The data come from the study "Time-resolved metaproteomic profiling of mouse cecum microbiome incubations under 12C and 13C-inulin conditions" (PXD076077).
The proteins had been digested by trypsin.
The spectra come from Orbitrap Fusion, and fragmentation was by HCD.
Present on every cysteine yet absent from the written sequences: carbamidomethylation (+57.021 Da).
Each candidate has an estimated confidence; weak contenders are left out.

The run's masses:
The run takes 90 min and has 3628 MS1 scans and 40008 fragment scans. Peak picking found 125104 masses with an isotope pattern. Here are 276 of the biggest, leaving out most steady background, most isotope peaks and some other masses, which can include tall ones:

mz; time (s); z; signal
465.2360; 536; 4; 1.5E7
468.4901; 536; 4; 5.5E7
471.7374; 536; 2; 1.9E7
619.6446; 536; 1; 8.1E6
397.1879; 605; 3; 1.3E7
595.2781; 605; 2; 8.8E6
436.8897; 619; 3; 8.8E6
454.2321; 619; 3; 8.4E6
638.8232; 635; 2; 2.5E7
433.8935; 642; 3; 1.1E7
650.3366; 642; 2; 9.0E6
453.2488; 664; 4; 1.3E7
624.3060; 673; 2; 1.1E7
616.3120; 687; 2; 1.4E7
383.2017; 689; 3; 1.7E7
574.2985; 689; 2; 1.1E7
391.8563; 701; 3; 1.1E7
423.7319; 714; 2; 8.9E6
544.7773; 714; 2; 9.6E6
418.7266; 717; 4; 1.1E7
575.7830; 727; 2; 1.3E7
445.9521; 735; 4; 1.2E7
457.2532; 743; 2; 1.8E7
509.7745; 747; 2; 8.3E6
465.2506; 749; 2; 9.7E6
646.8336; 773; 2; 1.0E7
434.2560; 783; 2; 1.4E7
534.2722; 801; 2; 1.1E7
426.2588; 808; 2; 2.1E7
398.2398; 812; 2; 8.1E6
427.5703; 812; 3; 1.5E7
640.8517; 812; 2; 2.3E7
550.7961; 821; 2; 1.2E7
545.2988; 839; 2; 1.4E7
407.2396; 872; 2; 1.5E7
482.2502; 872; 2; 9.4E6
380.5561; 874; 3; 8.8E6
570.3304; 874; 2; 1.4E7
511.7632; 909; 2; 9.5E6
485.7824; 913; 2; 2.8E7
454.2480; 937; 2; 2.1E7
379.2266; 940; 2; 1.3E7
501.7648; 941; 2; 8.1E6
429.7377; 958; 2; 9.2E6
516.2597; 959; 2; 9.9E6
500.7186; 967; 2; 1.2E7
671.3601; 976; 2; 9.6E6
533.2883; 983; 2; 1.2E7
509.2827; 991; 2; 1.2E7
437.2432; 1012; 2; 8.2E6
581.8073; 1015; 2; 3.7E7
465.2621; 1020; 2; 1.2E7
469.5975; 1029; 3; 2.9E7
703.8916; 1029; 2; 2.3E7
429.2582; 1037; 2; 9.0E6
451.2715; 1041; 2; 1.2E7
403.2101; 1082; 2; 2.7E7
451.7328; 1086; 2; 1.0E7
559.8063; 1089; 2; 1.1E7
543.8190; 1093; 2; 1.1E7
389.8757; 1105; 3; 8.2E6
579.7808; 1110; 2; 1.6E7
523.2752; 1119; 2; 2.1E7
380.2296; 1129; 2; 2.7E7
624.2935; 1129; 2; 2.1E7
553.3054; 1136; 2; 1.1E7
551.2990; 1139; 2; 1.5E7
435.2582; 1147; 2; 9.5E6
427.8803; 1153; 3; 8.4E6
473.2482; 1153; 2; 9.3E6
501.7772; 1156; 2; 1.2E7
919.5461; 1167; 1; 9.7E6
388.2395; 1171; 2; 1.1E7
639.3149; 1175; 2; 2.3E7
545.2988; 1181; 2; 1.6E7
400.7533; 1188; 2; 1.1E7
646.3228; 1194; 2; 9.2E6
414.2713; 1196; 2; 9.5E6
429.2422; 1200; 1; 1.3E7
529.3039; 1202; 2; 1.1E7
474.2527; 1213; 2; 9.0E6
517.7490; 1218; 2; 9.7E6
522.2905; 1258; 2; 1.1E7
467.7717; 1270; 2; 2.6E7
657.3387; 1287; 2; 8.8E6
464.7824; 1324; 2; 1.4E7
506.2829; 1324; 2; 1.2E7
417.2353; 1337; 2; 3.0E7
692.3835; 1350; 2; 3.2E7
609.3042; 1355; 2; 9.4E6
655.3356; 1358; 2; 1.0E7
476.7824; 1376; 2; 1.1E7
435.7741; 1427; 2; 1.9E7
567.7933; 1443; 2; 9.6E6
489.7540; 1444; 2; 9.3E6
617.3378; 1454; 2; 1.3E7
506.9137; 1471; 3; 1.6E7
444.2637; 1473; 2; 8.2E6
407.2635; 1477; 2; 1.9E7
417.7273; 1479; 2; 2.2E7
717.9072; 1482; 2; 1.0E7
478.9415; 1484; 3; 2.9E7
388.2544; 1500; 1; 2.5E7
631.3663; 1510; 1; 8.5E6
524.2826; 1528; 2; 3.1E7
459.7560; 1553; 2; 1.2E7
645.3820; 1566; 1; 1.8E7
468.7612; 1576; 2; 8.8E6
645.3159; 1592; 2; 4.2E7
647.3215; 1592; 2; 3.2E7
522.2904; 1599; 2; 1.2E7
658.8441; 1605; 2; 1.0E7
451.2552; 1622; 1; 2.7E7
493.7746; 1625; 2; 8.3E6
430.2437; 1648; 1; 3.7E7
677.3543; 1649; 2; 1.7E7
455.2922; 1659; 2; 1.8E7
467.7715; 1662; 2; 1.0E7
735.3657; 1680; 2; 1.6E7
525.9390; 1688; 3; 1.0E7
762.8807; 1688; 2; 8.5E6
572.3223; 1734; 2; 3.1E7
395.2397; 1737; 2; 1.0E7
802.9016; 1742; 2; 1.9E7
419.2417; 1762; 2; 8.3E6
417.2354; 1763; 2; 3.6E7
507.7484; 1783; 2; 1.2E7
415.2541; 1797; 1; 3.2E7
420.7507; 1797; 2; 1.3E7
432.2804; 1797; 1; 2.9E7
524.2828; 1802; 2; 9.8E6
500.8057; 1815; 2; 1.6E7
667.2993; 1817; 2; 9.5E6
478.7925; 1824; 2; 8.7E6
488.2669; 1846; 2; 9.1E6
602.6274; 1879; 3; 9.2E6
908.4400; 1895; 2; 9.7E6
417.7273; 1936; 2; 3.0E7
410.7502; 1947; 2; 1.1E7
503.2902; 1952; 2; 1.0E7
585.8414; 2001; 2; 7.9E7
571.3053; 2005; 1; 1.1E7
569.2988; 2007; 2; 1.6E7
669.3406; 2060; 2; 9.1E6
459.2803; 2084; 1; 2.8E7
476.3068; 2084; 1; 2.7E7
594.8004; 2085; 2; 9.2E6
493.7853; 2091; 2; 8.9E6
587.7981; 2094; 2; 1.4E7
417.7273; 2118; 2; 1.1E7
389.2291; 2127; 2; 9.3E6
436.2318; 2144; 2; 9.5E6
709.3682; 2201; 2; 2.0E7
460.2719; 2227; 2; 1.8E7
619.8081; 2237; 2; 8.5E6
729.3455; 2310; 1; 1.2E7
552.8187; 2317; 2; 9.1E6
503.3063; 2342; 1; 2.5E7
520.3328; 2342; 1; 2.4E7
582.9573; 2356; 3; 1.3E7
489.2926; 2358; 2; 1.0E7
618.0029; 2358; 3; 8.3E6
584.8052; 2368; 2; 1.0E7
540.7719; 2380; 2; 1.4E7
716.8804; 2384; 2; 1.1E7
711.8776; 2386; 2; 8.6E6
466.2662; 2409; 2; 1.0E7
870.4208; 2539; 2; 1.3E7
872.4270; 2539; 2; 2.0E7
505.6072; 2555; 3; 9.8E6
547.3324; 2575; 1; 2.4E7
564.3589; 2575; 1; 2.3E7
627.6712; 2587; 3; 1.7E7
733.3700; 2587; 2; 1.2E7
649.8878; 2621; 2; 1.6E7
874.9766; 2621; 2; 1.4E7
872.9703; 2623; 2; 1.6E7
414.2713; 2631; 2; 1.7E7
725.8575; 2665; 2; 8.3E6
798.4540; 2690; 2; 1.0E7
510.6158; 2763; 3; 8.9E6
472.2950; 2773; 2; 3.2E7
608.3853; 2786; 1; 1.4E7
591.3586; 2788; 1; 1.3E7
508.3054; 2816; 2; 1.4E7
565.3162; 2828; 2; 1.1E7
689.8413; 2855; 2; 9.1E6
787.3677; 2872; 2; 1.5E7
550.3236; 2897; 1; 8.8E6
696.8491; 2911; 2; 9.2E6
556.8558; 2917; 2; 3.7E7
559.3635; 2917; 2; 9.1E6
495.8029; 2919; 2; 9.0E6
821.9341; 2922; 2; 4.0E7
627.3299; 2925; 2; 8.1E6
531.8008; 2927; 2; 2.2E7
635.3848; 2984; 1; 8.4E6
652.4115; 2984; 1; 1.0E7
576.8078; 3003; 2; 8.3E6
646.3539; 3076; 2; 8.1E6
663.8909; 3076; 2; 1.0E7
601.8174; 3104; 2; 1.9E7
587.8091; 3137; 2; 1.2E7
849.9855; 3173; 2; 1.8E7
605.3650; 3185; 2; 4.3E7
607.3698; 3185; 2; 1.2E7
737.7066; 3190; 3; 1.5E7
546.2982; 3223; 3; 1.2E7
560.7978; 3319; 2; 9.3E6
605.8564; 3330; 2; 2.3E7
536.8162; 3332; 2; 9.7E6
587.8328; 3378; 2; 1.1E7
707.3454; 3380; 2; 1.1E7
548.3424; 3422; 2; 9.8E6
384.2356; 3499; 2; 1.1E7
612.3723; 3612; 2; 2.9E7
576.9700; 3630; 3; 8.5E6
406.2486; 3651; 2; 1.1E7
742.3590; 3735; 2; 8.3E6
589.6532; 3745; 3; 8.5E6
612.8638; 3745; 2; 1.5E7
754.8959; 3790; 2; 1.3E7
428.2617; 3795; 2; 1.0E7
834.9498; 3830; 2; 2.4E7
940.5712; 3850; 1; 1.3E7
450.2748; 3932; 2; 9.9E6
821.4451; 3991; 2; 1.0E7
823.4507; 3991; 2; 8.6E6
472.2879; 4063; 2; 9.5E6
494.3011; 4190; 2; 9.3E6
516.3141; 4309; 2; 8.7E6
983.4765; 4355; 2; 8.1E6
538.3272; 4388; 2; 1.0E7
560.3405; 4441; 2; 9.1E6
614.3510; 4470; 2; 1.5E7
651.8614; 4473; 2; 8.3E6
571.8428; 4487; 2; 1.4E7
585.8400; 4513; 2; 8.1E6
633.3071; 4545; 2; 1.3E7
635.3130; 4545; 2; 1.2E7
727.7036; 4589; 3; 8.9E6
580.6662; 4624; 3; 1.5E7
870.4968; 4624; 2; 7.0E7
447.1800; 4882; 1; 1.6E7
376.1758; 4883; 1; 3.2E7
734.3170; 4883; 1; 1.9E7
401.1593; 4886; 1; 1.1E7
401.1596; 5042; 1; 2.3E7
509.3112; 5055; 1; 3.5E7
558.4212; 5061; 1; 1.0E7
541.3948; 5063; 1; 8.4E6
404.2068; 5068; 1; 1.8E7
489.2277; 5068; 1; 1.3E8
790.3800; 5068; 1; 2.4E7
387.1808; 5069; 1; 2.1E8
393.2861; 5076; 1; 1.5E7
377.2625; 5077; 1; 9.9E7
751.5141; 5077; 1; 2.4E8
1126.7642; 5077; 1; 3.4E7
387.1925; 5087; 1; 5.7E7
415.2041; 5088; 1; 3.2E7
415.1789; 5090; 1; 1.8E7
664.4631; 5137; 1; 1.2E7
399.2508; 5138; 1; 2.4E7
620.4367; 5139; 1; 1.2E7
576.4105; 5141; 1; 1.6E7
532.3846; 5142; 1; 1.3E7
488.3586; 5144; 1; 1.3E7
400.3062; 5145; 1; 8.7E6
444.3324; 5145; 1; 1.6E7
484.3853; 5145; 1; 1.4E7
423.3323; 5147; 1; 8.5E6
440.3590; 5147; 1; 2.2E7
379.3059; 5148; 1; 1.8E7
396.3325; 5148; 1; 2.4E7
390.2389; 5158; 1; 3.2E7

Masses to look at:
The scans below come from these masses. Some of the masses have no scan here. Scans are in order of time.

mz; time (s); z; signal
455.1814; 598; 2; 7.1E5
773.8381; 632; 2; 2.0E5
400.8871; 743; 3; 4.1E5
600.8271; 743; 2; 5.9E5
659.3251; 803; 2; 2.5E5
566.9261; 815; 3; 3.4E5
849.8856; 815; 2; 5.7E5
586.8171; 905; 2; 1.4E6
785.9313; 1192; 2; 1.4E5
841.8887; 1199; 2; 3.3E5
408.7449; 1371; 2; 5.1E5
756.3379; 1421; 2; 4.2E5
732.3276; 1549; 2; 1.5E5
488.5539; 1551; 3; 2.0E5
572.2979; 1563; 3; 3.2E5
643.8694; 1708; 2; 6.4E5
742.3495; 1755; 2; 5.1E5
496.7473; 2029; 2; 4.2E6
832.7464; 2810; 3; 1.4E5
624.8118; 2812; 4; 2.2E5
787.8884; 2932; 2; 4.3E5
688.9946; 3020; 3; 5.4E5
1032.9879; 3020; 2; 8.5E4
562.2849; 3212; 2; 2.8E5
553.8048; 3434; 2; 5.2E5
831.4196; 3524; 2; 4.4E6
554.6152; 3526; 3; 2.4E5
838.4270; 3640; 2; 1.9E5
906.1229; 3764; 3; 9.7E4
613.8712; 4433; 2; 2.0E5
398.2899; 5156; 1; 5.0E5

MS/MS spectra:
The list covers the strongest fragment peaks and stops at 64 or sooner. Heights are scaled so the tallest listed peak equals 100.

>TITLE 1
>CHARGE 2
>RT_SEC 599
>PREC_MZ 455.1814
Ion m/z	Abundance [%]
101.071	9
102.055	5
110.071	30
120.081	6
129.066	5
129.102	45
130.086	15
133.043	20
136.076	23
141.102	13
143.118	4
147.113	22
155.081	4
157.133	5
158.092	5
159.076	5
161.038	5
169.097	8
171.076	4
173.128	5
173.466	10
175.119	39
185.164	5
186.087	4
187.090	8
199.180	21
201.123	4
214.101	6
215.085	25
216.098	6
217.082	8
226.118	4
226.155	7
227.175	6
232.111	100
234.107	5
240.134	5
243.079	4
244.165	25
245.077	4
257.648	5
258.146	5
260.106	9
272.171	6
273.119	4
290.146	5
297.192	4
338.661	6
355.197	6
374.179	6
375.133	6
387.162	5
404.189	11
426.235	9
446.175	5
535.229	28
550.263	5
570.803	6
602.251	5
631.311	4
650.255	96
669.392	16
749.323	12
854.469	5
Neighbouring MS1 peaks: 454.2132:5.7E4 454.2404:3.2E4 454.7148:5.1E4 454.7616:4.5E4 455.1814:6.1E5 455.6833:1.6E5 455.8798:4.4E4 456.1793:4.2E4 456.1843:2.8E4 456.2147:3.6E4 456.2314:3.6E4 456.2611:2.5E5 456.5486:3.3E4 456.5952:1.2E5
Assignments: 232.111 -> a(2); 650.255 -> y(5); 175.119 -> y(1); 535.229 -> y(4); 133.043 -> a(1); 749.323 -> y(6); 404.189 -> y(3); 260.106 -> b(2); 375.133 -> b(3); 446.175 -> precursor-H2O++; 290.146 -> y(2); 387.162 -> y(3)-NH3; 158.092 -> y(1)-NH3; 273.119 -> y(2)-NH3
Ranking:
1) CVDMNDR [near certain, 99%]

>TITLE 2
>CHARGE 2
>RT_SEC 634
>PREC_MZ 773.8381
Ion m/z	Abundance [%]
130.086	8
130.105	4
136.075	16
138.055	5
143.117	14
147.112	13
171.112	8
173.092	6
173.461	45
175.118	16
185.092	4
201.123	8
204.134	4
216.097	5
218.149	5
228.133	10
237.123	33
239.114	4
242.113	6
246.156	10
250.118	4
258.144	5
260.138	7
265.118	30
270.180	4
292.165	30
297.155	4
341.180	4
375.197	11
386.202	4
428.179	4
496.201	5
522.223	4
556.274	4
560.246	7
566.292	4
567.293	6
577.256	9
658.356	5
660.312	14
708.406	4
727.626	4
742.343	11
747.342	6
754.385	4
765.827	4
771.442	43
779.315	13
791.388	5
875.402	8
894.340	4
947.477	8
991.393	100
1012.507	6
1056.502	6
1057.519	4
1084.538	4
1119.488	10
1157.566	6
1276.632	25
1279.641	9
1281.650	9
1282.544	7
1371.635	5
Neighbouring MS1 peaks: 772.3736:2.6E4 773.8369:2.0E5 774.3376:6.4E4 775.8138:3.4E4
Assignments: 991.393 -> y(9); 237.123 -> a(2); 292.165 -> int. YK; 265.118 -> b(2); 136.075 -> Y immonium; 175.118 -> y(1); 779.315 -> y(7); 375.197 -> y(3); 1119.488 -> y(10); 246.156 -> y(2); 577.256 -> y(5); 560.246 -> y(10)++; 1282.544 -> y(11); 496.201 -> y(9)++; 556.274 -> b(4); 428.179 -> b(3); 341.180 -> int. KPD; 894.340 -> y(8)
Ranking:
1) TYYKPDSDSDEAR [near certain, 99%]

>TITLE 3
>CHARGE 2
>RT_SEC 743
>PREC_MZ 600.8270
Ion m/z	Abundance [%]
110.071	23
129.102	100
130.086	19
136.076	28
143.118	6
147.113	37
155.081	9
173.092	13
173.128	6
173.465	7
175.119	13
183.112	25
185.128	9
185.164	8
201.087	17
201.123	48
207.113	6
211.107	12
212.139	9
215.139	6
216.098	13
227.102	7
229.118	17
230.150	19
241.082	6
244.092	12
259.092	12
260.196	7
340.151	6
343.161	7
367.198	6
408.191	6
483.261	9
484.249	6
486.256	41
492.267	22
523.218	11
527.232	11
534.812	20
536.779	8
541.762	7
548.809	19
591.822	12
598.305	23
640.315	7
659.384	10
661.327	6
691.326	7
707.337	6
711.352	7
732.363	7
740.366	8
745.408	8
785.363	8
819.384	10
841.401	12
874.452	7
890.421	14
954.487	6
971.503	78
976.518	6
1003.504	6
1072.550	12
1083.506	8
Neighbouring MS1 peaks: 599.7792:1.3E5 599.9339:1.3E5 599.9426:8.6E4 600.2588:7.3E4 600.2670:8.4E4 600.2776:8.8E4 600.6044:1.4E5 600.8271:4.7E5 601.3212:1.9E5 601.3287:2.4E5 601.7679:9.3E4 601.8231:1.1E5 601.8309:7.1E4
Assignments: 129.102 -> y(1)-H2O; 971.503 -> y(8); 486.256 -> y(8)++; 147.113 -> y(1); 130.086 -> y(1)-NH3; 230.150 -> b(2); 1072.550 -> y(9); 591.822 -> precursor-H2O++; 212.139 -> b(2)-H2O; 745.408 -> y(6); 536.779 -> y(9)++; 260.196 -> y(2); 874.452 -> y(7)
Ranking:
1) KTPEEVEQLK [near certain, 99%]

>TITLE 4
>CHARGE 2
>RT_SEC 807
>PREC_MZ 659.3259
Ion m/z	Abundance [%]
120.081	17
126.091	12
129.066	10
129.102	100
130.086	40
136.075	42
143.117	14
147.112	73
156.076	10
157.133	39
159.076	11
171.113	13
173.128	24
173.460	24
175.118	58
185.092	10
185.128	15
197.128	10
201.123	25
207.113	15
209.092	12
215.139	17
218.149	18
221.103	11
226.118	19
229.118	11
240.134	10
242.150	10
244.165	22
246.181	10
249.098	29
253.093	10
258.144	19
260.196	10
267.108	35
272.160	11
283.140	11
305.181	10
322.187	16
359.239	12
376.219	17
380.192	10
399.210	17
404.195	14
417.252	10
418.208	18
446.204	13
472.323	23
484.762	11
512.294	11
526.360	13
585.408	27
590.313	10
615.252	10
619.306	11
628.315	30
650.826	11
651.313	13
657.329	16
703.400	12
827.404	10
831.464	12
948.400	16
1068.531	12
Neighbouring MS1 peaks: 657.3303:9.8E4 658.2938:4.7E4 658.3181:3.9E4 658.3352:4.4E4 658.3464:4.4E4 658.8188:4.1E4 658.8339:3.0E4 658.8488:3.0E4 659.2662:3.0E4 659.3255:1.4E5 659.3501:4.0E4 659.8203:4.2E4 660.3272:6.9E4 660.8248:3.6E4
Assignments: 129.102 -> y(1)-H2O; 147.112 -> y(1); 136.075 -> Y immonium; 130.086 -> y(1)-NH3; 201.123 -> y(2)-NH3; 218.149 -> y(2); 376.219 -> y(4); 207.113 -> a(2); 703.400 -> y(7); 831.464 -> y(8); 484.762 -> y(9)++; 615.252 -> b(5); 827.404 -> b(7); 590.313 -> y(6); 305.181 -> y(3)
Ranking:
1) AYDHQLVDASAK [near certain, 99%]

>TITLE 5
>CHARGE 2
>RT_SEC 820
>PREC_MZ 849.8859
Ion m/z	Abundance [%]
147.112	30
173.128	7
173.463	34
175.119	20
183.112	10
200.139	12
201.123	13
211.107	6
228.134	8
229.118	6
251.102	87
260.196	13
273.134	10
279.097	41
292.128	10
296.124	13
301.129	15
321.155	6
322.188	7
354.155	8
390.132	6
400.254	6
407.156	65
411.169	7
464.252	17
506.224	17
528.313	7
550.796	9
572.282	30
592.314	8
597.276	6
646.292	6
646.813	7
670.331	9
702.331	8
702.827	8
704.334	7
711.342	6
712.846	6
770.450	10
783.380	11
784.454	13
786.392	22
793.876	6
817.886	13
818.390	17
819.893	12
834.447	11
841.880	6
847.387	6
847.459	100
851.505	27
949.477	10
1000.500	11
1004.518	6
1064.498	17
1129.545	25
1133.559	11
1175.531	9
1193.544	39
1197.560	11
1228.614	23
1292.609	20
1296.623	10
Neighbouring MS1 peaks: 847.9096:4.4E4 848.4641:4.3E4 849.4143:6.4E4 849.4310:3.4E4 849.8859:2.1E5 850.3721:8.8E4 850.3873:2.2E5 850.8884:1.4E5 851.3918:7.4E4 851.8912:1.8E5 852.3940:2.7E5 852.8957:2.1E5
Assignments: 251.102 -> a(2); 407.156 -> b(3); 279.097 -> b(2); 1193.544 -> y(10); 147.112 -> y(1); 1129.545 -> y(10)-CH4SO; 1228.614 -> y(11)-CH4SO; 1292.609 -> y(11); 1064.498 -> y(9); 464.252 -> y(4); 506.224 -> b(4); 818.390 -> precursor-CH4SO++ isotope; 260.196 -> y(2); 201.123 -> int. VE-CO; 817.886 -> precursor-CH4SO++; 200.139 -> int. QV-CO; 1000.500 -> y(9)-CH4SO; 834.447 -> y(7); 292.128 -> int. YQ; 949.477 -> y(8); 770.450 -> y(7)-CH4SO; 1175.531 -> y(10)-H2O; 228.134 -> int. QV; 592.314 -> y(5); 702.827 -> y(12)-NH3++ isotope; 702.331 -> y(12)-NH3++; 528.313 -> y(5)-CH4SO; 646.813 -> y(11)++; 229.118 -> int. VE; 400.254 -> y(4)-CH4SO; 390.132 -> b(3)-NH3; 597.276 -> y(10)++; 211.107 -> int. VE-H2O
Ranking:
1) DYQVEDDNKQGM[Oxidation]IK [near certain, 99%]

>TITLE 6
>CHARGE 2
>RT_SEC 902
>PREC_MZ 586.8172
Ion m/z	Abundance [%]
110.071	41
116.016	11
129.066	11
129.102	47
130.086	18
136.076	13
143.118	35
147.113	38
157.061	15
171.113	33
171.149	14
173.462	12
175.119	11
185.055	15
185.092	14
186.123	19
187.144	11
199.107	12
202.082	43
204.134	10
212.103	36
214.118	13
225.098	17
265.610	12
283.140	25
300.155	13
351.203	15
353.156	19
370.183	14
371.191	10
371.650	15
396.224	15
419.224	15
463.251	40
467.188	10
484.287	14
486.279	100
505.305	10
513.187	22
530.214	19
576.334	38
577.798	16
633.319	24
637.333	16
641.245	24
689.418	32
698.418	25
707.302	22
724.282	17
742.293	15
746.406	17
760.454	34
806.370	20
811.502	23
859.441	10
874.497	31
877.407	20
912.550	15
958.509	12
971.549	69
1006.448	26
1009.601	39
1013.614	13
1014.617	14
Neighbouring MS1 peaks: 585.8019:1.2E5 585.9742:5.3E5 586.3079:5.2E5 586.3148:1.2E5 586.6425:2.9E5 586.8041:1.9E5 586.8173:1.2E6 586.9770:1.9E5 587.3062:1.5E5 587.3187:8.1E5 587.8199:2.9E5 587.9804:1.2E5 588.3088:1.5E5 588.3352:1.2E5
Assignments: 486.279 -> y(9)++; 971.549 -> y(9); 129.102 -> y(1)-H2O; 202.082 -> b(2); 463.251 -> y(4); 147.113 -> y(1); 576.334 -> y(5); 760.454 -> y(7); 689.418 -> y(6); 874.497 -> y(8); 283.140 -> int. PNA; 130.086 -> y(1)-NH3; 396.224 -> int. PNAL; 185.055 -> b(2)-NH3; 467.188 -> b(5)-NH3
Ranking:
1) SNPNALISTQK [near certain, 99%]

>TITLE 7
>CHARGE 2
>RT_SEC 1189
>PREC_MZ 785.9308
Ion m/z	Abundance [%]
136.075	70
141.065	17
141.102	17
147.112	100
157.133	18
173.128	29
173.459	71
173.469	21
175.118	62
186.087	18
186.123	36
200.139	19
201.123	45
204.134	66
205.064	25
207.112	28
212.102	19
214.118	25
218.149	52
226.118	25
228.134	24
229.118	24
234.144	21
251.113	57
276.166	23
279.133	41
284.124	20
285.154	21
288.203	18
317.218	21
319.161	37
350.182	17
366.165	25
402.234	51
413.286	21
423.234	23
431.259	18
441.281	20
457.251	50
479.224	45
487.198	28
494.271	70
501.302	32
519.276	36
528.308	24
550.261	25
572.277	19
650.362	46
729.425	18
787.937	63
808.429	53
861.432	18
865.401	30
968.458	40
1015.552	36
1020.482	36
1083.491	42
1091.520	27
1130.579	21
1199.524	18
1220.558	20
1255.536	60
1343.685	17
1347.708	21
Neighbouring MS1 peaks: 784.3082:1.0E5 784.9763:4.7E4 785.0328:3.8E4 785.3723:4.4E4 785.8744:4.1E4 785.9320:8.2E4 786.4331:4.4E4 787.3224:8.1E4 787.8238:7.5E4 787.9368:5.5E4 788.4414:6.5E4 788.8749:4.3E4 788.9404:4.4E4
Assignments: 147.112 -> y(1); 218.149 -> y(2); 201.123 -> y(2)-NH3; 1015.552 -> y(10); 317.218 -> y(3); 413.286 -> a(4); 1130.579 -> y(11); 441.281 -> b(4); 200.139 -> y(2)-H2O; 729.425 -> y(7); 431.259 -> y(4); 1343.685 -> y(13)
Ranking:
1) KVNVDGTQNIANVAK [near certain, 99%]

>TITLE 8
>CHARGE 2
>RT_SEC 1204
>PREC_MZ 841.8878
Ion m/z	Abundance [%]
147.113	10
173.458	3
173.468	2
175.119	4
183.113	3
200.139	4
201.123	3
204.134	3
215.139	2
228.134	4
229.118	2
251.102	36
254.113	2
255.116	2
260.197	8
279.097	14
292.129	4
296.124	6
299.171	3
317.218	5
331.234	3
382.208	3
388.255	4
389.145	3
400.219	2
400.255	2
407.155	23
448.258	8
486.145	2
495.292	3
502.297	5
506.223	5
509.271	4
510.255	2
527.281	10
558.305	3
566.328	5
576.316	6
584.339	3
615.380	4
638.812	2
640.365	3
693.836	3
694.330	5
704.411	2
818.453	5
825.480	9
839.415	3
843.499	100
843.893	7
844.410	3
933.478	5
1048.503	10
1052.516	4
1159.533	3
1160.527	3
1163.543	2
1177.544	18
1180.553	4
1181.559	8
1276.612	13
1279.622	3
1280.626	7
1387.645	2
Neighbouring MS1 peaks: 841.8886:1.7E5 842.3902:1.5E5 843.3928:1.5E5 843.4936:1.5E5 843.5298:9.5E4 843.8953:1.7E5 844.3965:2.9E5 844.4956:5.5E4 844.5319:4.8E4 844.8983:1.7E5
Against scan 5, this peptide measures about 16.00 Da lighter. The peaks in common include scan 5's b(2), b(3), b(4), y(1) and y(2). Moved by the same mass: that scan's y(4) to 448.258, y(5) to 576.316, y(7) to 818.453, y(8) to 933.478, y(9) to 1048.503.
Assignments: 251.102 -> a(2); 407.155 -> b(3); 1177.544 -> y(10); 279.097 -> b(2); 1276.612 -> y(11); 147.113 -> y(1); 1048.503 -> y(9); 448.258 -> y(4); 260.197 -> y(2); 576.316 -> y(5); 818.453 -> y(7); 694.330 -> y(12)-NH3++; 933.478 -> y(8); 506.223 -> b(4); 228.134 -> int. QV; 292.129 -> int. YQ; 200.139 -> int. QV-CO; 389.145 -> b(3)-H2O; 1160.527 -> y(10)-NH3; 1159.533 -> y(10)-H2O; 693.836 -> y(12)-H2O++; 201.123 -> int. VE-CO; 704.411 -> y(6); 229.118 -> int. VE; 1387.645 -> y(12)-NH3; 638.812 -> y(11)++
Ranking:
1) DYQVEDDNKQGMIK [near certain, 99%]

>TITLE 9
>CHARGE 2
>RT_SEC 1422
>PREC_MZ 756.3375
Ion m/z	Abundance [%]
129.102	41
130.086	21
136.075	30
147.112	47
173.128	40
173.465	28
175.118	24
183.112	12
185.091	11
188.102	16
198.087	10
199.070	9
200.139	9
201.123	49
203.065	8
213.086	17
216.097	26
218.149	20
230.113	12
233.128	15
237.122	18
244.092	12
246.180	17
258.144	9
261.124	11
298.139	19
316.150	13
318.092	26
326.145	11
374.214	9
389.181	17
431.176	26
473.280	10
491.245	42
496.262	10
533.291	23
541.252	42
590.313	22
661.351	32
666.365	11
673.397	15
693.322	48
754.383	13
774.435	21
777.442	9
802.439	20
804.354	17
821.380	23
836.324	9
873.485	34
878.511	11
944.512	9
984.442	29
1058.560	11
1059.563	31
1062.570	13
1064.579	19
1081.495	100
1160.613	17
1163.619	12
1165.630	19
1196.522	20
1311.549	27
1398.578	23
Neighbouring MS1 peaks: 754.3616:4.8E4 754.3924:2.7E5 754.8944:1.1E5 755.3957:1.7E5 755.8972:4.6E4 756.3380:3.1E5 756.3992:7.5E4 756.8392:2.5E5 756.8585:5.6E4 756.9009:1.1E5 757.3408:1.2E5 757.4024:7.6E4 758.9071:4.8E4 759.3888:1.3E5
Assignments: 1081.495 -> y(9); 201.123 -> b(2); 693.322 -> y(6); 147.112 -> y(1); 541.252 -> y(9)++; 129.102 -> y(1)-H2O; 173.128 -> a(2); 136.075 -> Y immonium; 984.442 -> y(8); 1311.549 -> y(11); 318.092 -> int. SDD; 431.176 -> b(4); 533.291 -> y(5); 821.380 -> y(7); 1398.578 -> y(12); 130.086 -> y(1)-NH3; 1196.522 -> y(10); 298.139 -> b(3)-H2O; 389.181 -> int. PYQ; 213.086 -> int. DP; 804.354 -> y(7)-NH3; 246.180 -> y(2); 233.128 -> int. PY-CO; 316.150 -> b(3); 183.112 -> b(2)-H2O; 261.124 -> int. PY; 185.091 -> int. DP-CO; 203.065 -> int. SD
Ranking:
1) LSDDPYQCGTEVK [near certain, 99%]

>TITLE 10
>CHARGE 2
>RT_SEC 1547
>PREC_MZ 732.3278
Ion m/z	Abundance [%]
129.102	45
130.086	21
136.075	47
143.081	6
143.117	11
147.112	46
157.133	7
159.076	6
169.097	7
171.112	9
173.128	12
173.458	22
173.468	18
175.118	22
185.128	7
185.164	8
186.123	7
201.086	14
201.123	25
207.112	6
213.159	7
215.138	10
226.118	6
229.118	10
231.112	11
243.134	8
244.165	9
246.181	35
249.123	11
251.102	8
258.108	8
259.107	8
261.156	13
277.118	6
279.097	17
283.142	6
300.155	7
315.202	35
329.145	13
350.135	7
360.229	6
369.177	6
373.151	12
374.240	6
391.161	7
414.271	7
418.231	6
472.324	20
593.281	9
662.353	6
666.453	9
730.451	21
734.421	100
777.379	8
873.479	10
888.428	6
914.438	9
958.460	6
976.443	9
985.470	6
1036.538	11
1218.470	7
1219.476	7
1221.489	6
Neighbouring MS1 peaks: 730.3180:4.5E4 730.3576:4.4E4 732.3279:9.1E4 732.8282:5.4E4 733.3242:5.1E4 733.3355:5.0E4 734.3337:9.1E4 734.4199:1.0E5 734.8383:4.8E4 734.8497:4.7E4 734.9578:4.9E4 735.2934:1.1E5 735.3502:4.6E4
Assignments: 136.075 -> Y immonium; 147.112 -> y(1); 129.102 -> y(1)-H2O; 246.181 -> y(2); 130.086 -> y(1)-NH3; 279.097 -> b(2); 914.438 -> y(8); 593.281 -> y(11)++; 251.102 -> a(2); 777.379 -> y(7); 350.135 -> b(3); 1219.476 -> b(11) isotope; 1218.470 -> b(11); 418.231 -> y(4); 662.353 -> y(6); 985.470 -> y(9)
Ranking:
1) YDAEAHDMIGDVK [near certain, 99%]

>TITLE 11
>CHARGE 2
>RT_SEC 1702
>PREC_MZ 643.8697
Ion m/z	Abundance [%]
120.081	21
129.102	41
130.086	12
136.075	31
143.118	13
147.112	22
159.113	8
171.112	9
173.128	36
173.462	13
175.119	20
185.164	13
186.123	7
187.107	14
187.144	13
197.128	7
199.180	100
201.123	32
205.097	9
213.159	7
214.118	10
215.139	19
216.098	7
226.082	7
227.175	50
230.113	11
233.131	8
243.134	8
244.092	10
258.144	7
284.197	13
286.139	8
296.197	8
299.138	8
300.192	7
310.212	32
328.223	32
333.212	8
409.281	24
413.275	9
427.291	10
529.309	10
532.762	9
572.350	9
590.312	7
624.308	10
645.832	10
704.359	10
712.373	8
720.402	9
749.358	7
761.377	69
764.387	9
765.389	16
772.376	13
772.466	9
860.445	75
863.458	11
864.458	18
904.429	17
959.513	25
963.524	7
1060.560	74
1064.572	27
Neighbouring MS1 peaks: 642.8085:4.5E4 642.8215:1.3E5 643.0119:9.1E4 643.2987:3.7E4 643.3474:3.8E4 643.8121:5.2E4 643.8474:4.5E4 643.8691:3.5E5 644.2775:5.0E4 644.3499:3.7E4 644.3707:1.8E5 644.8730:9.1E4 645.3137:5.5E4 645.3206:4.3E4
Assignments: 199.180 -> a(2); 860.445 -> y(9); 1060.560 -> y(11); 761.377 -> y(8); 227.175 -> b(2); 129.102 -> y(1)-H2O; 173.128 -> int. TV-CO; 310.212 -> b(3)-H2O; 328.223 -> b(3); 201.123 -> int. TV; 959.513 -> y(10); 409.281 -> b(4)-H2O; 147.112 -> y(1); 215.139 -> int. IT; 187.107 -> int. SV; 187.144 -> int. IT-CO; 130.086 -> y(1)-NH3; 427.291 -> b(4); 704.359 -> y(7); 413.275 -> int. ITVV; 159.113 -> int. SV-CO; 333.212 -> y(3); 300.192 -> int. TVV; 590.312 -> y(6); 197.128 -> int. IT-H2O
Ranking:
1) IITVVGNGAESVK [near certain, 99%]

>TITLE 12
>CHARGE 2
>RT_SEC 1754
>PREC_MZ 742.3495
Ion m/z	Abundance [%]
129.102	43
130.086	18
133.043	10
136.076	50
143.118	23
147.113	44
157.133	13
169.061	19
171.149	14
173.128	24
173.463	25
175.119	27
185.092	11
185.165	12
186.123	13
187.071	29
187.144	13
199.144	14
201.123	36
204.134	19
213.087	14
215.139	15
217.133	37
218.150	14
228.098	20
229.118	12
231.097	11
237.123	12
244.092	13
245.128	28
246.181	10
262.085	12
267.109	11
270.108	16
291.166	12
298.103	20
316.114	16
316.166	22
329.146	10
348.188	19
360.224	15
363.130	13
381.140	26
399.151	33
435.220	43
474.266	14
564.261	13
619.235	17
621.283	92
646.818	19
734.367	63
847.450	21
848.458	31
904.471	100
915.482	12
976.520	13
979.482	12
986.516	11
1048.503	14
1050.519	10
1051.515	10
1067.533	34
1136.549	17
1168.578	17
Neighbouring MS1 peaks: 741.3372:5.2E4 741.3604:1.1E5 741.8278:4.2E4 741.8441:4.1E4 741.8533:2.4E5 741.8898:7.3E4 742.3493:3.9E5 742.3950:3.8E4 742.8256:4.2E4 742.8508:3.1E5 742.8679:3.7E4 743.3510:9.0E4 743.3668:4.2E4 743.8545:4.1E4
Assignments: 904.471 -> y(10); 621.283 -> y(7); 734.367 -> y(8); 136.076 -> Y immonium; 147.113 -> y(1); 435.220 -> y(5); 129.102 -> y(1)-H2O; 1067.533 -> y(11); 399.151 -> b(4)-H2O; 187.071 -> b(2); 847.450 -> y(9); 298.103 -> b(3)-H2O; 204.134 -> y(2); 169.061 -> b(2)-H2O; 348.188 -> y(4); 130.086 -> y(1)-NH3; 619.235 -> b(6)-H2O; 1168.578 -> y(12); 316.114 -> b(3); 213.087 -> int. ET-H2O; 564.261 -> y(6); 186.123 -> y(2)-H2O; 291.166 -> y(3); 231.097 -> int. ET
Ranking:
1) EGETYGLIGESGSGK [near certain, 99%]

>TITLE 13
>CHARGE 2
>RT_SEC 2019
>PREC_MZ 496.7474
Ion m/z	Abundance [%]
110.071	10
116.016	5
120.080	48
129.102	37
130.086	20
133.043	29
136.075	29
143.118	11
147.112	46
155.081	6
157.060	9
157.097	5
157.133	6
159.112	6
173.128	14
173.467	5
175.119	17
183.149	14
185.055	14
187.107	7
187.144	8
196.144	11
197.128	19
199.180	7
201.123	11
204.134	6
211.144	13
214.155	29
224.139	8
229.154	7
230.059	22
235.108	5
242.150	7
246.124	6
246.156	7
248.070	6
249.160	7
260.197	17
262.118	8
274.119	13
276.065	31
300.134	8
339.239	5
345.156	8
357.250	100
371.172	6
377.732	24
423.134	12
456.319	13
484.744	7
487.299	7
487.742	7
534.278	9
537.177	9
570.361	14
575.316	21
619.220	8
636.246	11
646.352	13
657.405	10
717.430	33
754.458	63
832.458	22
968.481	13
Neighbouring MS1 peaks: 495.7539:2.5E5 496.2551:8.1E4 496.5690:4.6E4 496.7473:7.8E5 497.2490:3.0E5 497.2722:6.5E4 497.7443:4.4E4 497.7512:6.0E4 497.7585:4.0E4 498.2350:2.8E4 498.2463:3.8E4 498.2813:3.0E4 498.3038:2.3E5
Assignments: 357.250 -> y(3); 120.080 -> F immonium; 147.112 -> y(1); 129.102 -> y(1)-H2O; 717.430 -> y(6); 276.065 -> b(2); 133.043 -> a(1); 832.458 -> y(7); 130.086 -> y(1)-NH3; 197.128 -> int. VP; 260.197 -> y(2); 183.149 -> int. PL-CO; 570.361 -> y(5); 211.144 -> int. PL; 456.319 -> y(4); 423.134 -> b(3); 636.246 -> b(5); 537.177 -> b(4); 262.118 -> int. FN; 619.220 -> b(5)-NH3; 487.742 -> precursor-H2O++; 248.070 -> a(2); 339.239 -> y(3)-H2O
Ranking:
1) CDFNVPLK [near certain, 99%]

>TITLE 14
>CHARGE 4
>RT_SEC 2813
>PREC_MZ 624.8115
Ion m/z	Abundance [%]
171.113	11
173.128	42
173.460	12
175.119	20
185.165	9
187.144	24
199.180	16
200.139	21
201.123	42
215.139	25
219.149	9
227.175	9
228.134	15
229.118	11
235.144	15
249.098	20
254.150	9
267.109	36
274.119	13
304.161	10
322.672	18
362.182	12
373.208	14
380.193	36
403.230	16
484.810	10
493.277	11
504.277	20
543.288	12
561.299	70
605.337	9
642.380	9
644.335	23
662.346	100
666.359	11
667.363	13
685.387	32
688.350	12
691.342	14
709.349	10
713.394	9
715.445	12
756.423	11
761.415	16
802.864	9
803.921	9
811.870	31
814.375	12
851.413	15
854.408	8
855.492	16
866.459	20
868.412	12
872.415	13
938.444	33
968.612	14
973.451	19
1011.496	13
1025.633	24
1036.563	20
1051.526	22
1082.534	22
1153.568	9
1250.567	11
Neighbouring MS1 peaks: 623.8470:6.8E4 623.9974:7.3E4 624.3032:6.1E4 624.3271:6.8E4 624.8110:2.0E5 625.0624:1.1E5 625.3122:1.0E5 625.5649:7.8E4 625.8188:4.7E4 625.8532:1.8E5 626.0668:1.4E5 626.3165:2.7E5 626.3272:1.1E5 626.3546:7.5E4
Assignments: 662.346 -> y(6); 561.299 -> y(5); 173.128 -> int. IS-CO; 201.123 -> int. IS; 380.193 -> b(3); 267.109 -> b(2); 811.870 -> b(13)++; 644.335 -> y(6)-H2O; 175.119 -> y(1); 504.277 -> y(4); 249.098 -> b(2)-H2O; 322.672 -> y(6)-H2O++; 403.230 -> y(3); 199.180 -> int. II-CO; 761.415 -> y(7); 691.342 -> b(6)-H2O; 872.415 -> b(7); 868.412 -> b(14)++; 362.182 -> b(3)-H2O; 543.288 -> y(5)-H2O; 229.118 -> int. VE; 493.277 -> b(4); 1250.567 -> b(10); 709.349 -> b(6); 304.161 -> y(2); 227.175 -> int. II; 802.864 -> b(13)-H2O++; 854.408 -> b(7)-H2O
Ranking:
1) EHIISEYSQYKDEIVTGTVER [near certain, 99%]

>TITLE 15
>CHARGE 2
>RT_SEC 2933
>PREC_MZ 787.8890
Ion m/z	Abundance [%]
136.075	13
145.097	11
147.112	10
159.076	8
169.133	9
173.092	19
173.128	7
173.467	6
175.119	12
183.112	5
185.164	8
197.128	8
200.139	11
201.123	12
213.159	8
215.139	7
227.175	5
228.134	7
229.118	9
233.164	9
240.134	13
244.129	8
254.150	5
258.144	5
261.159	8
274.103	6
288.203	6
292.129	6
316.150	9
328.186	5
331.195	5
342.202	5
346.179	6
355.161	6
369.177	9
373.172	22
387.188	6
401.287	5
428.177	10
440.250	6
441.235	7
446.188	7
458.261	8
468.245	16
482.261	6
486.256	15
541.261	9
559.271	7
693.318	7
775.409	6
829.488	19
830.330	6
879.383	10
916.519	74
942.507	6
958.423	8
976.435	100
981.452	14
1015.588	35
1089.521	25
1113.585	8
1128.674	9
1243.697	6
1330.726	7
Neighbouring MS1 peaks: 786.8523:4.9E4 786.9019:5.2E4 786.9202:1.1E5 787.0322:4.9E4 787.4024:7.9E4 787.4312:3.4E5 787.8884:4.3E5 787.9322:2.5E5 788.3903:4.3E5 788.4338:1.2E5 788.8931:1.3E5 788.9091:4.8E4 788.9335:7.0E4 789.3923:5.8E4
Assignments: 976.435 -> y(9); 1089.521 -> y(10); 373.172 -> b(4); 468.245 -> b(5)-H2O; 486.256 -> b(5); 240.134 -> b(3)-H2O; 147.112 -> y(1); 428.177 -> int. PADSG; 879.383 -> y(8); 316.150 -> int. TVD; 159.076 -> b(2); 458.261 -> a(5); 958.423 -> y(9)-H2O; 693.318 -> y(6); 274.103 -> int. ADS; 355.161 -> b(4)-H2O; 258.144 -> b(3); 328.186 -> int. VDI; 342.202 -> int. DIL
Ranking:
1) GTVDILPADSGSWEK [very likely, 85%]
2) GTVDILPGESGSWEK [long shot, 5%]
Different peptides fit this precursor.

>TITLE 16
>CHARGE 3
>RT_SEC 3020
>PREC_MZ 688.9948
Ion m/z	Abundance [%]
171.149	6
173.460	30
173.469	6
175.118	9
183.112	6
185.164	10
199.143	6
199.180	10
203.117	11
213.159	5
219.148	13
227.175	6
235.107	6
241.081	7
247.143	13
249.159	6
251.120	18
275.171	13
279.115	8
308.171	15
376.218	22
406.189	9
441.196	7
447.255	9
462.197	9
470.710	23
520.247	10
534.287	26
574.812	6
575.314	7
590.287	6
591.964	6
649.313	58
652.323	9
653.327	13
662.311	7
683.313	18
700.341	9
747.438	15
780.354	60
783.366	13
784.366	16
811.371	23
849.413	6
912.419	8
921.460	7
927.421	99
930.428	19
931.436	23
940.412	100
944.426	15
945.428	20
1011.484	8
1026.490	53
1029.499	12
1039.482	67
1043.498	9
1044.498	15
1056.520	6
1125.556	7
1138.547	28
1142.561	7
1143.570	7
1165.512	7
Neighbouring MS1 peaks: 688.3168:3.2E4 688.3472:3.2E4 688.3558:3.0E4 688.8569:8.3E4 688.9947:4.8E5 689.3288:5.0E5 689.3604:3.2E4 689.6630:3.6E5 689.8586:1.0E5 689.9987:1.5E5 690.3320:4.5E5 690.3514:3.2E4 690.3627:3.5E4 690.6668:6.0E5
Assignments: 940.412 -> b(8); 927.421 -> y(9); 1039.482 -> b(9); 780.354 -> y(8); 649.313 -> y(7); 1026.490 -> y(10); 1138.547 -> b(10); 534.287 -> y(6); 811.371 -> b(7); 470.710 -> b(8)++; 376.218 -> y(4); 251.120 -> int. FM-CO; 683.313 -> b(6); 308.171 -> b(3); 219.148 -> int. VF-CO; 275.171 -> y(3); 247.143 -> int. VF; 203.117 -> b(4)++; 520.247 -> b(5); 462.197 -> b(8)-NH3++; 447.255 -> y(5); 406.189 -> b(7)++; 1011.484 -> a(9); 912.419 -> a(8); 279.115 -> int. FM; 1125.556 -> y(11); 199.143 -> int. VV; 171.149 -> int. VV-CO
Ranking:
1) GIHPDYQEVVFMDSATGAK [near certain, 99%]

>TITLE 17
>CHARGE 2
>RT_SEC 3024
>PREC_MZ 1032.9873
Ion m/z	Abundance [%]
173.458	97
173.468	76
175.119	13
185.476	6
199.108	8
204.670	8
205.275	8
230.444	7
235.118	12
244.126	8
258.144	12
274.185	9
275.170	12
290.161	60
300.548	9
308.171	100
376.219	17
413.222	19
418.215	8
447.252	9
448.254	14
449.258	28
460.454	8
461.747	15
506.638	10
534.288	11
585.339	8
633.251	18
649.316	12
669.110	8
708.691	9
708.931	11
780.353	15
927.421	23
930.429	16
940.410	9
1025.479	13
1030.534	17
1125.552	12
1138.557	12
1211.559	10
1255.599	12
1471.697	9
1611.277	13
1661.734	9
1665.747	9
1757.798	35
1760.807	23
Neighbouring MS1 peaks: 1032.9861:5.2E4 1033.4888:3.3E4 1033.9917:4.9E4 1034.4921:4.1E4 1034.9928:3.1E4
Same neutral mass as scan 16, in a different charge state and at about the same time. Recurring here: that scan's y(3), y(4), y(5), y(6), y(7), y(8), y(9) and y(11).
Assignments: 308.171 -> b(3); 290.161 -> b(3)-H2O; 1757.798 -> y(16); 927.421 -> y(9); 633.251 -> int. PDYQE; 376.219 -> y(4); 780.353 -> y(8); 649.316 -> y(7); 258.144 -> y(3)-NH3; 1125.552 -> y(11); 275.170 -> y(3); 1138.557 -> b(10); 534.288 -> y(6); 940.410 -> b(8); 447.252 -> y(5)
Ranking:
1) GIHPDYQEVVFMDSATGAK [near certain, 99%]

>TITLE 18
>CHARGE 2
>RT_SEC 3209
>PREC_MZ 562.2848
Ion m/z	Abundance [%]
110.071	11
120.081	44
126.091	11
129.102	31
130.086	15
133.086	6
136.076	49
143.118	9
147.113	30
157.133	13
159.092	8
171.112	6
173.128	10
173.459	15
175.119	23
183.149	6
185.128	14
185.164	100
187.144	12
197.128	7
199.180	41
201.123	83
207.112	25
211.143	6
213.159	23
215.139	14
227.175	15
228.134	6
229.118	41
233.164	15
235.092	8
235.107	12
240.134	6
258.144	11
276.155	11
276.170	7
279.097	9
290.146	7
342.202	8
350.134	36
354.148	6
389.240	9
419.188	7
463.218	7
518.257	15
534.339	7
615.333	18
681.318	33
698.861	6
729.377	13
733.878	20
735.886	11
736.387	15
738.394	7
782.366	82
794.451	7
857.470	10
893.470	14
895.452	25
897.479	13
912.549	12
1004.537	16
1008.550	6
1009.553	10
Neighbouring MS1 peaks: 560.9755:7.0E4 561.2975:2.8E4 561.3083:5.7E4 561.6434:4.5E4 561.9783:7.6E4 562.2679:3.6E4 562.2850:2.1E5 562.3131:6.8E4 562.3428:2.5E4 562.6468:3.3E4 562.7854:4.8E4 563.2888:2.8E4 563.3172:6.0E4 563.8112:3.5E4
Assignments: 201.123 -> a(2); 782.366 -> y(6); 136.076 -> Y immonium; 229.118 -> b(2); 681.318 -> y(5); 895.452 -> y(7); 175.119 -> y(1); 518.257 -> y(4); 342.202 -> b(3); 290.146 -> y(2); 419.188 -> y(3)
Ranking:
1) DLITYVEDR [near certain, 99%]

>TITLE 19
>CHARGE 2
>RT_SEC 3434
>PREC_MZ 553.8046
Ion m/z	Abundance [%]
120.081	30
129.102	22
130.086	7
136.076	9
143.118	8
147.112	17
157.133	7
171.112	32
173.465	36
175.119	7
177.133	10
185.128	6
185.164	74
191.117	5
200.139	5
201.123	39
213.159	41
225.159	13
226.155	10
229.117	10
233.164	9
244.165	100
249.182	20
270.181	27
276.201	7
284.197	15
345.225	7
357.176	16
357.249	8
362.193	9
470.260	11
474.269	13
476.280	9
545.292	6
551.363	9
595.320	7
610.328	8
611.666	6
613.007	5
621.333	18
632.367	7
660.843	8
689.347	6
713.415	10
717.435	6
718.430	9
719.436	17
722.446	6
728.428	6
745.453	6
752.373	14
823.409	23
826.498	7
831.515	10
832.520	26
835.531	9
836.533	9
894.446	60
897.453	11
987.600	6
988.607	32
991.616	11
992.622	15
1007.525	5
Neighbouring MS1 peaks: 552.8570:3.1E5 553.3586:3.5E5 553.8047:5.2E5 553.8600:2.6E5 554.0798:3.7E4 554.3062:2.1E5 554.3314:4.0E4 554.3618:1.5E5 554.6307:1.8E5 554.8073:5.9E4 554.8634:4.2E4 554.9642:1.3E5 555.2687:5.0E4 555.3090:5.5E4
Assignments: 185.164 -> a(2); 894.446 -> y(8); 213.159 -> b(2); 120.081 -> F immonium; 823.409 -> y(7); 621.333 -> y(5); 284.197 -> b(3); 752.373 -> y(6); 474.269 -> y(4); 175.119 -> y(1); 345.225 -> y(3); 545.292 -> precursor-NH3++; 1007.525 -> y(9)
Ranking:
1) VLAAMFEGLR [near certain, 99%]

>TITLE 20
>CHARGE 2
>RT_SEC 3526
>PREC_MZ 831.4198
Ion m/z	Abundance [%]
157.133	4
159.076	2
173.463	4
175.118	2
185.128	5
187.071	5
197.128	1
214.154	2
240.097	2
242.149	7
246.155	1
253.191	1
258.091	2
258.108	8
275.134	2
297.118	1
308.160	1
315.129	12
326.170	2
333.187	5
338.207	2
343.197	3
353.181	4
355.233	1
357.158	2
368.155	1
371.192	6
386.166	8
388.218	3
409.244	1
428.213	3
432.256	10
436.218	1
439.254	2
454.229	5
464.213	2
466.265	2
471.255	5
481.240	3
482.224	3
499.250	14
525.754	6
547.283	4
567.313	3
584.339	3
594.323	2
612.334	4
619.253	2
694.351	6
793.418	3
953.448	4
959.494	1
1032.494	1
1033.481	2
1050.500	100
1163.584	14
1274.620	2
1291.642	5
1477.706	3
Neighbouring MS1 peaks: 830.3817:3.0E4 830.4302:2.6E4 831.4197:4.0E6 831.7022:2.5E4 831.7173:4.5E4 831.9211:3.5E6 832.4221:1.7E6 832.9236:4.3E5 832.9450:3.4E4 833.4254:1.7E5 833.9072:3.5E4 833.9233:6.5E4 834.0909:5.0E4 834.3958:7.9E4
Assignments: 1050.500 -> y(9); 499.250 -> b(5); 1163.584 -> y(10); 315.129 -> int. GEQ; 432.256 -> y(4); 258.108 -> int. EQ; 386.166 -> int. AGEQ; 242.149 -> b(3); 371.192 -> b(4); 694.351 -> y(6); 525.754 -> y(9)++; 187.071 -> int. GE; 1291.642 -> y(11); 333.187 -> y(3); 471.255 -> a(5); 185.128 -> b(2); 612.334 -> b(6); 353.181 -> b(4)-H2O; 157.133 -> a(2); 953.448 -> y(8); 547.283 -> y(5); 428.213 -> int. GEQL; 584.339 -> a(6); 482.224 -> b(5)-NH3; 343.197 -> a(4); 793.418 -> y(7); 1477.706 -> y(13); 481.240 -> b(5)-H2O; 240.097 -> int. EQ-H2O; 175.118 -> y(1); 214.154 -> a(3); 619.253 -> int. PCVFD; 357.158 -> int. PCV; 258.091 -> int. PC; 594.323 -> b(6)-H2O; 1033.481 -> y(9)-NH3; 159.076 -> int. SA; 1274.620 -> y(11)-NH3; 297.118 -> int. GEQ-H2O; 246.155 -> y(2); 1032.494 -> y(9)-H2O
Ranking:
1) IAGEQLPCVFDVSAR [near certain, 99%]

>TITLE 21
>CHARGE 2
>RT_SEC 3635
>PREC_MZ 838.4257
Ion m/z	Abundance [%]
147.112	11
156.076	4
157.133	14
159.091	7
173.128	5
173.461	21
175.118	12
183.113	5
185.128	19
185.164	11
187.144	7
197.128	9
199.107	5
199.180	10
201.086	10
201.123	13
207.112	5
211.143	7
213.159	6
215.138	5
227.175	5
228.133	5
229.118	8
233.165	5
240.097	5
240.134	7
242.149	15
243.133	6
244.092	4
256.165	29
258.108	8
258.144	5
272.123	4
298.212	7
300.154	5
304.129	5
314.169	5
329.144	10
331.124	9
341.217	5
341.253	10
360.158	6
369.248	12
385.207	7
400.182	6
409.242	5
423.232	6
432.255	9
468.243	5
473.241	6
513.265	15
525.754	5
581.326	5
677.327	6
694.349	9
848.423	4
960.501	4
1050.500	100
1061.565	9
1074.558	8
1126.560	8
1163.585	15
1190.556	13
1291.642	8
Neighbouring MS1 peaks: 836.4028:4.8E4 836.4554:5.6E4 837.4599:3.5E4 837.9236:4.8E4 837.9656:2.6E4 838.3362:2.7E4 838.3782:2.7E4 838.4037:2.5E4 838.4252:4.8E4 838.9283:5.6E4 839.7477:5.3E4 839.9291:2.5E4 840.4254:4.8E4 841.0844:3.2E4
Relative to scan 20, this peptide measures about 14.01 Da heavier. Recurring here: scan 20's b(3), y(1), y(4), y(6), y(9), y(9)++, y(10) and y(11). Moved by the same mass: scan 20's b(4) to 385.207, b(5) to 513.265.
Assignments: 1050.500 -> y(9); 185.128 -> b(2); 242.149 -> b(3); 513.265 -> b(5); 1163.585 -> y(10); 157.133 -> a(2); 175.118 -> y(1); 329.144 -> int. GE[Methyl]Q; 432.255 -> y(4); 694.349 -> y(6); 1291.642 -> y(11); 385.207 -> b(4); 240.134 -> int. VSA-H2O; 677.327 -> y(6)-NH3; 400.182 -> int. AGE[Methyl]Q; 258.144 -> int. VSA; 525.754 -> y(9)++; 272.123 -> int. AGE[Methyl]
Ranking:
1) IAGE[Methyl]QLPCVFDVSAR [very likely, 85%]
2) other [long shot, 15%]

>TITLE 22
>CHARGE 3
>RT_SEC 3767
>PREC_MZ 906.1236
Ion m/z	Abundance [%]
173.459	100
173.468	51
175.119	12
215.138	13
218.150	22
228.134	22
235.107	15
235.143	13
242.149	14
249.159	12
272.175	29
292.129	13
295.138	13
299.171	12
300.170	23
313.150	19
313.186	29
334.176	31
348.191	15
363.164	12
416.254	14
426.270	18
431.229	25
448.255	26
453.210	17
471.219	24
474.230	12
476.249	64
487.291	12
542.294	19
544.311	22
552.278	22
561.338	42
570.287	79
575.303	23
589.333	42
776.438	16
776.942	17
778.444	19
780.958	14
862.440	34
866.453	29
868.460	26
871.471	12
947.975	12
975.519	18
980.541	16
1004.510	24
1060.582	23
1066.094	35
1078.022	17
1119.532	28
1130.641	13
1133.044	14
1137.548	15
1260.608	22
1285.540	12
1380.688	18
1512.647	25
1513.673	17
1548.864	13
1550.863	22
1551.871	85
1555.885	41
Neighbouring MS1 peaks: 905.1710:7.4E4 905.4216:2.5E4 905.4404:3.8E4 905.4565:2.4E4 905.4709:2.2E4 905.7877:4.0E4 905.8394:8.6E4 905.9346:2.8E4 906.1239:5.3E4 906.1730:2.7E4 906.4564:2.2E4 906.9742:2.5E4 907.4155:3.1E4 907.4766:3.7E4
Assignments: 862.440 -> b(18)++; 471.219 -> b(5); 228.134 -> b(2); 453.210 -> b(5)-H2O; 1137.548 -> b(13)-H2O; 175.119 -> y(1); 299.171 -> b(3)
Ranking:
1) LNADGSIAGIADGVFHKGMGRCIAER selected as M+1 [long shot, 35%]
2) VAYVQM[Oxidation]LQSQGLLHDTYVYGVDAK selected as M+2 [long shot, 5%]
3) other [toss-up, 60%]
Different peptides fit this precursor.

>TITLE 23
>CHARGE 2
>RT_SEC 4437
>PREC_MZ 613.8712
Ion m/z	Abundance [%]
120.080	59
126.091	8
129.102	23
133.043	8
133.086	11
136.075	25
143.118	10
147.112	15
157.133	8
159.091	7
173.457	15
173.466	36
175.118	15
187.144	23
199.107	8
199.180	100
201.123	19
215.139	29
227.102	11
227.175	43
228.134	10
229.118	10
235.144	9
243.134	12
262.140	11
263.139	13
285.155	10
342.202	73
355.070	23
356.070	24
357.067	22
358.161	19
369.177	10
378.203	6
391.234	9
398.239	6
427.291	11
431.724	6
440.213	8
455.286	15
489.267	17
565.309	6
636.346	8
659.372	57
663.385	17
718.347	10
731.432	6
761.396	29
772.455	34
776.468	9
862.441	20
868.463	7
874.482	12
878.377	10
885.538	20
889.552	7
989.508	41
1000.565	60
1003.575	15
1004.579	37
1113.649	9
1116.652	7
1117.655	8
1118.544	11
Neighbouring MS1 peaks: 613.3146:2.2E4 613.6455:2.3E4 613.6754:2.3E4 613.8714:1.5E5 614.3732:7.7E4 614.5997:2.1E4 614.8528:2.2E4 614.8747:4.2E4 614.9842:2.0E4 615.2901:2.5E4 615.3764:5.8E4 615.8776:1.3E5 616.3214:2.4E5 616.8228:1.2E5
Assignments: 199.180 -> a(2); 342.202 -> b(3); 1000.565 -> y(9); 659.372 -> y(6); 227.175 -> b(2); 772.455 -> y(7); 129.102 -> y(1)-H2O; 885.538 -> y(8); 489.267 -> y(4); 455.286 -> b(4); 147.112 -> y(1); 262.140 -> y(2); 427.291 -> a(4); 285.155 -> int. GIN; 1113.649 -> y(10); 398.239 -> int. LGIN
Ranking:
1) ILDLLGINLDK [near certain, 99%]

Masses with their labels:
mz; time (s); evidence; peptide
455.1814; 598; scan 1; CVDMNDR
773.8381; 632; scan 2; TYYKPDSDSDEAR
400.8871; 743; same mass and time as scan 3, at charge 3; KTPEEVEQLK
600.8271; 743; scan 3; KTPEEVEQLK
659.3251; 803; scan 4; AYDHQLVDASAK
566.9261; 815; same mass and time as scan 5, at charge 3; DYQVEDDNKQGM[Oxidation]IK
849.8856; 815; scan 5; DYQVEDDNKQGM[Oxidation]IK
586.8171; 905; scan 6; SNPNALISTQK
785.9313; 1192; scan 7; KVNVDGTQNIANVAK
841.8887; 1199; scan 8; DYQVEDDNKQGMIK
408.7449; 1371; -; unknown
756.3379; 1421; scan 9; LSDDPYQCGTEVK
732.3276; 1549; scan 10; YDAEAHDMIGDVK
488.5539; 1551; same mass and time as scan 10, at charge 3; YDAEAHDMIGDVK
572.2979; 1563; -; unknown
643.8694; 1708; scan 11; IITVVGNGAESVK
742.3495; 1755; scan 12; EGETYGLIGESGSGK
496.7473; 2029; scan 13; CDFNVPLK
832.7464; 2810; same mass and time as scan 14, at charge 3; EHIISEYSQYKDEIVTGTVER
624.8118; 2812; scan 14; EHIISEYSQYKDEIVTGTVER
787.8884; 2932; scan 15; GTVDILPADSGSWEK
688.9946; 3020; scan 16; GIHPDYQEVVFMDSATGAK
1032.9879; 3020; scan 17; GIHPDYQEVVFMDSATGAK
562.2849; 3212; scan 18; DLITYVEDR
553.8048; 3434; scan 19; VLAAMFEGLR
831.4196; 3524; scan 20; IAGEQLPCVFDVSAR
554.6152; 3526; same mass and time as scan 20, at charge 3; IAGEQLPCVFDVSAR
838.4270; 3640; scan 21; IAGE[Methyl]QLPCVFDVSAR
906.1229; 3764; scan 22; LNADGSIAGIADGVFHKGMGRCIAER selected as M+1 (only a guess)
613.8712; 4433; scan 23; ILDLLGINLDK
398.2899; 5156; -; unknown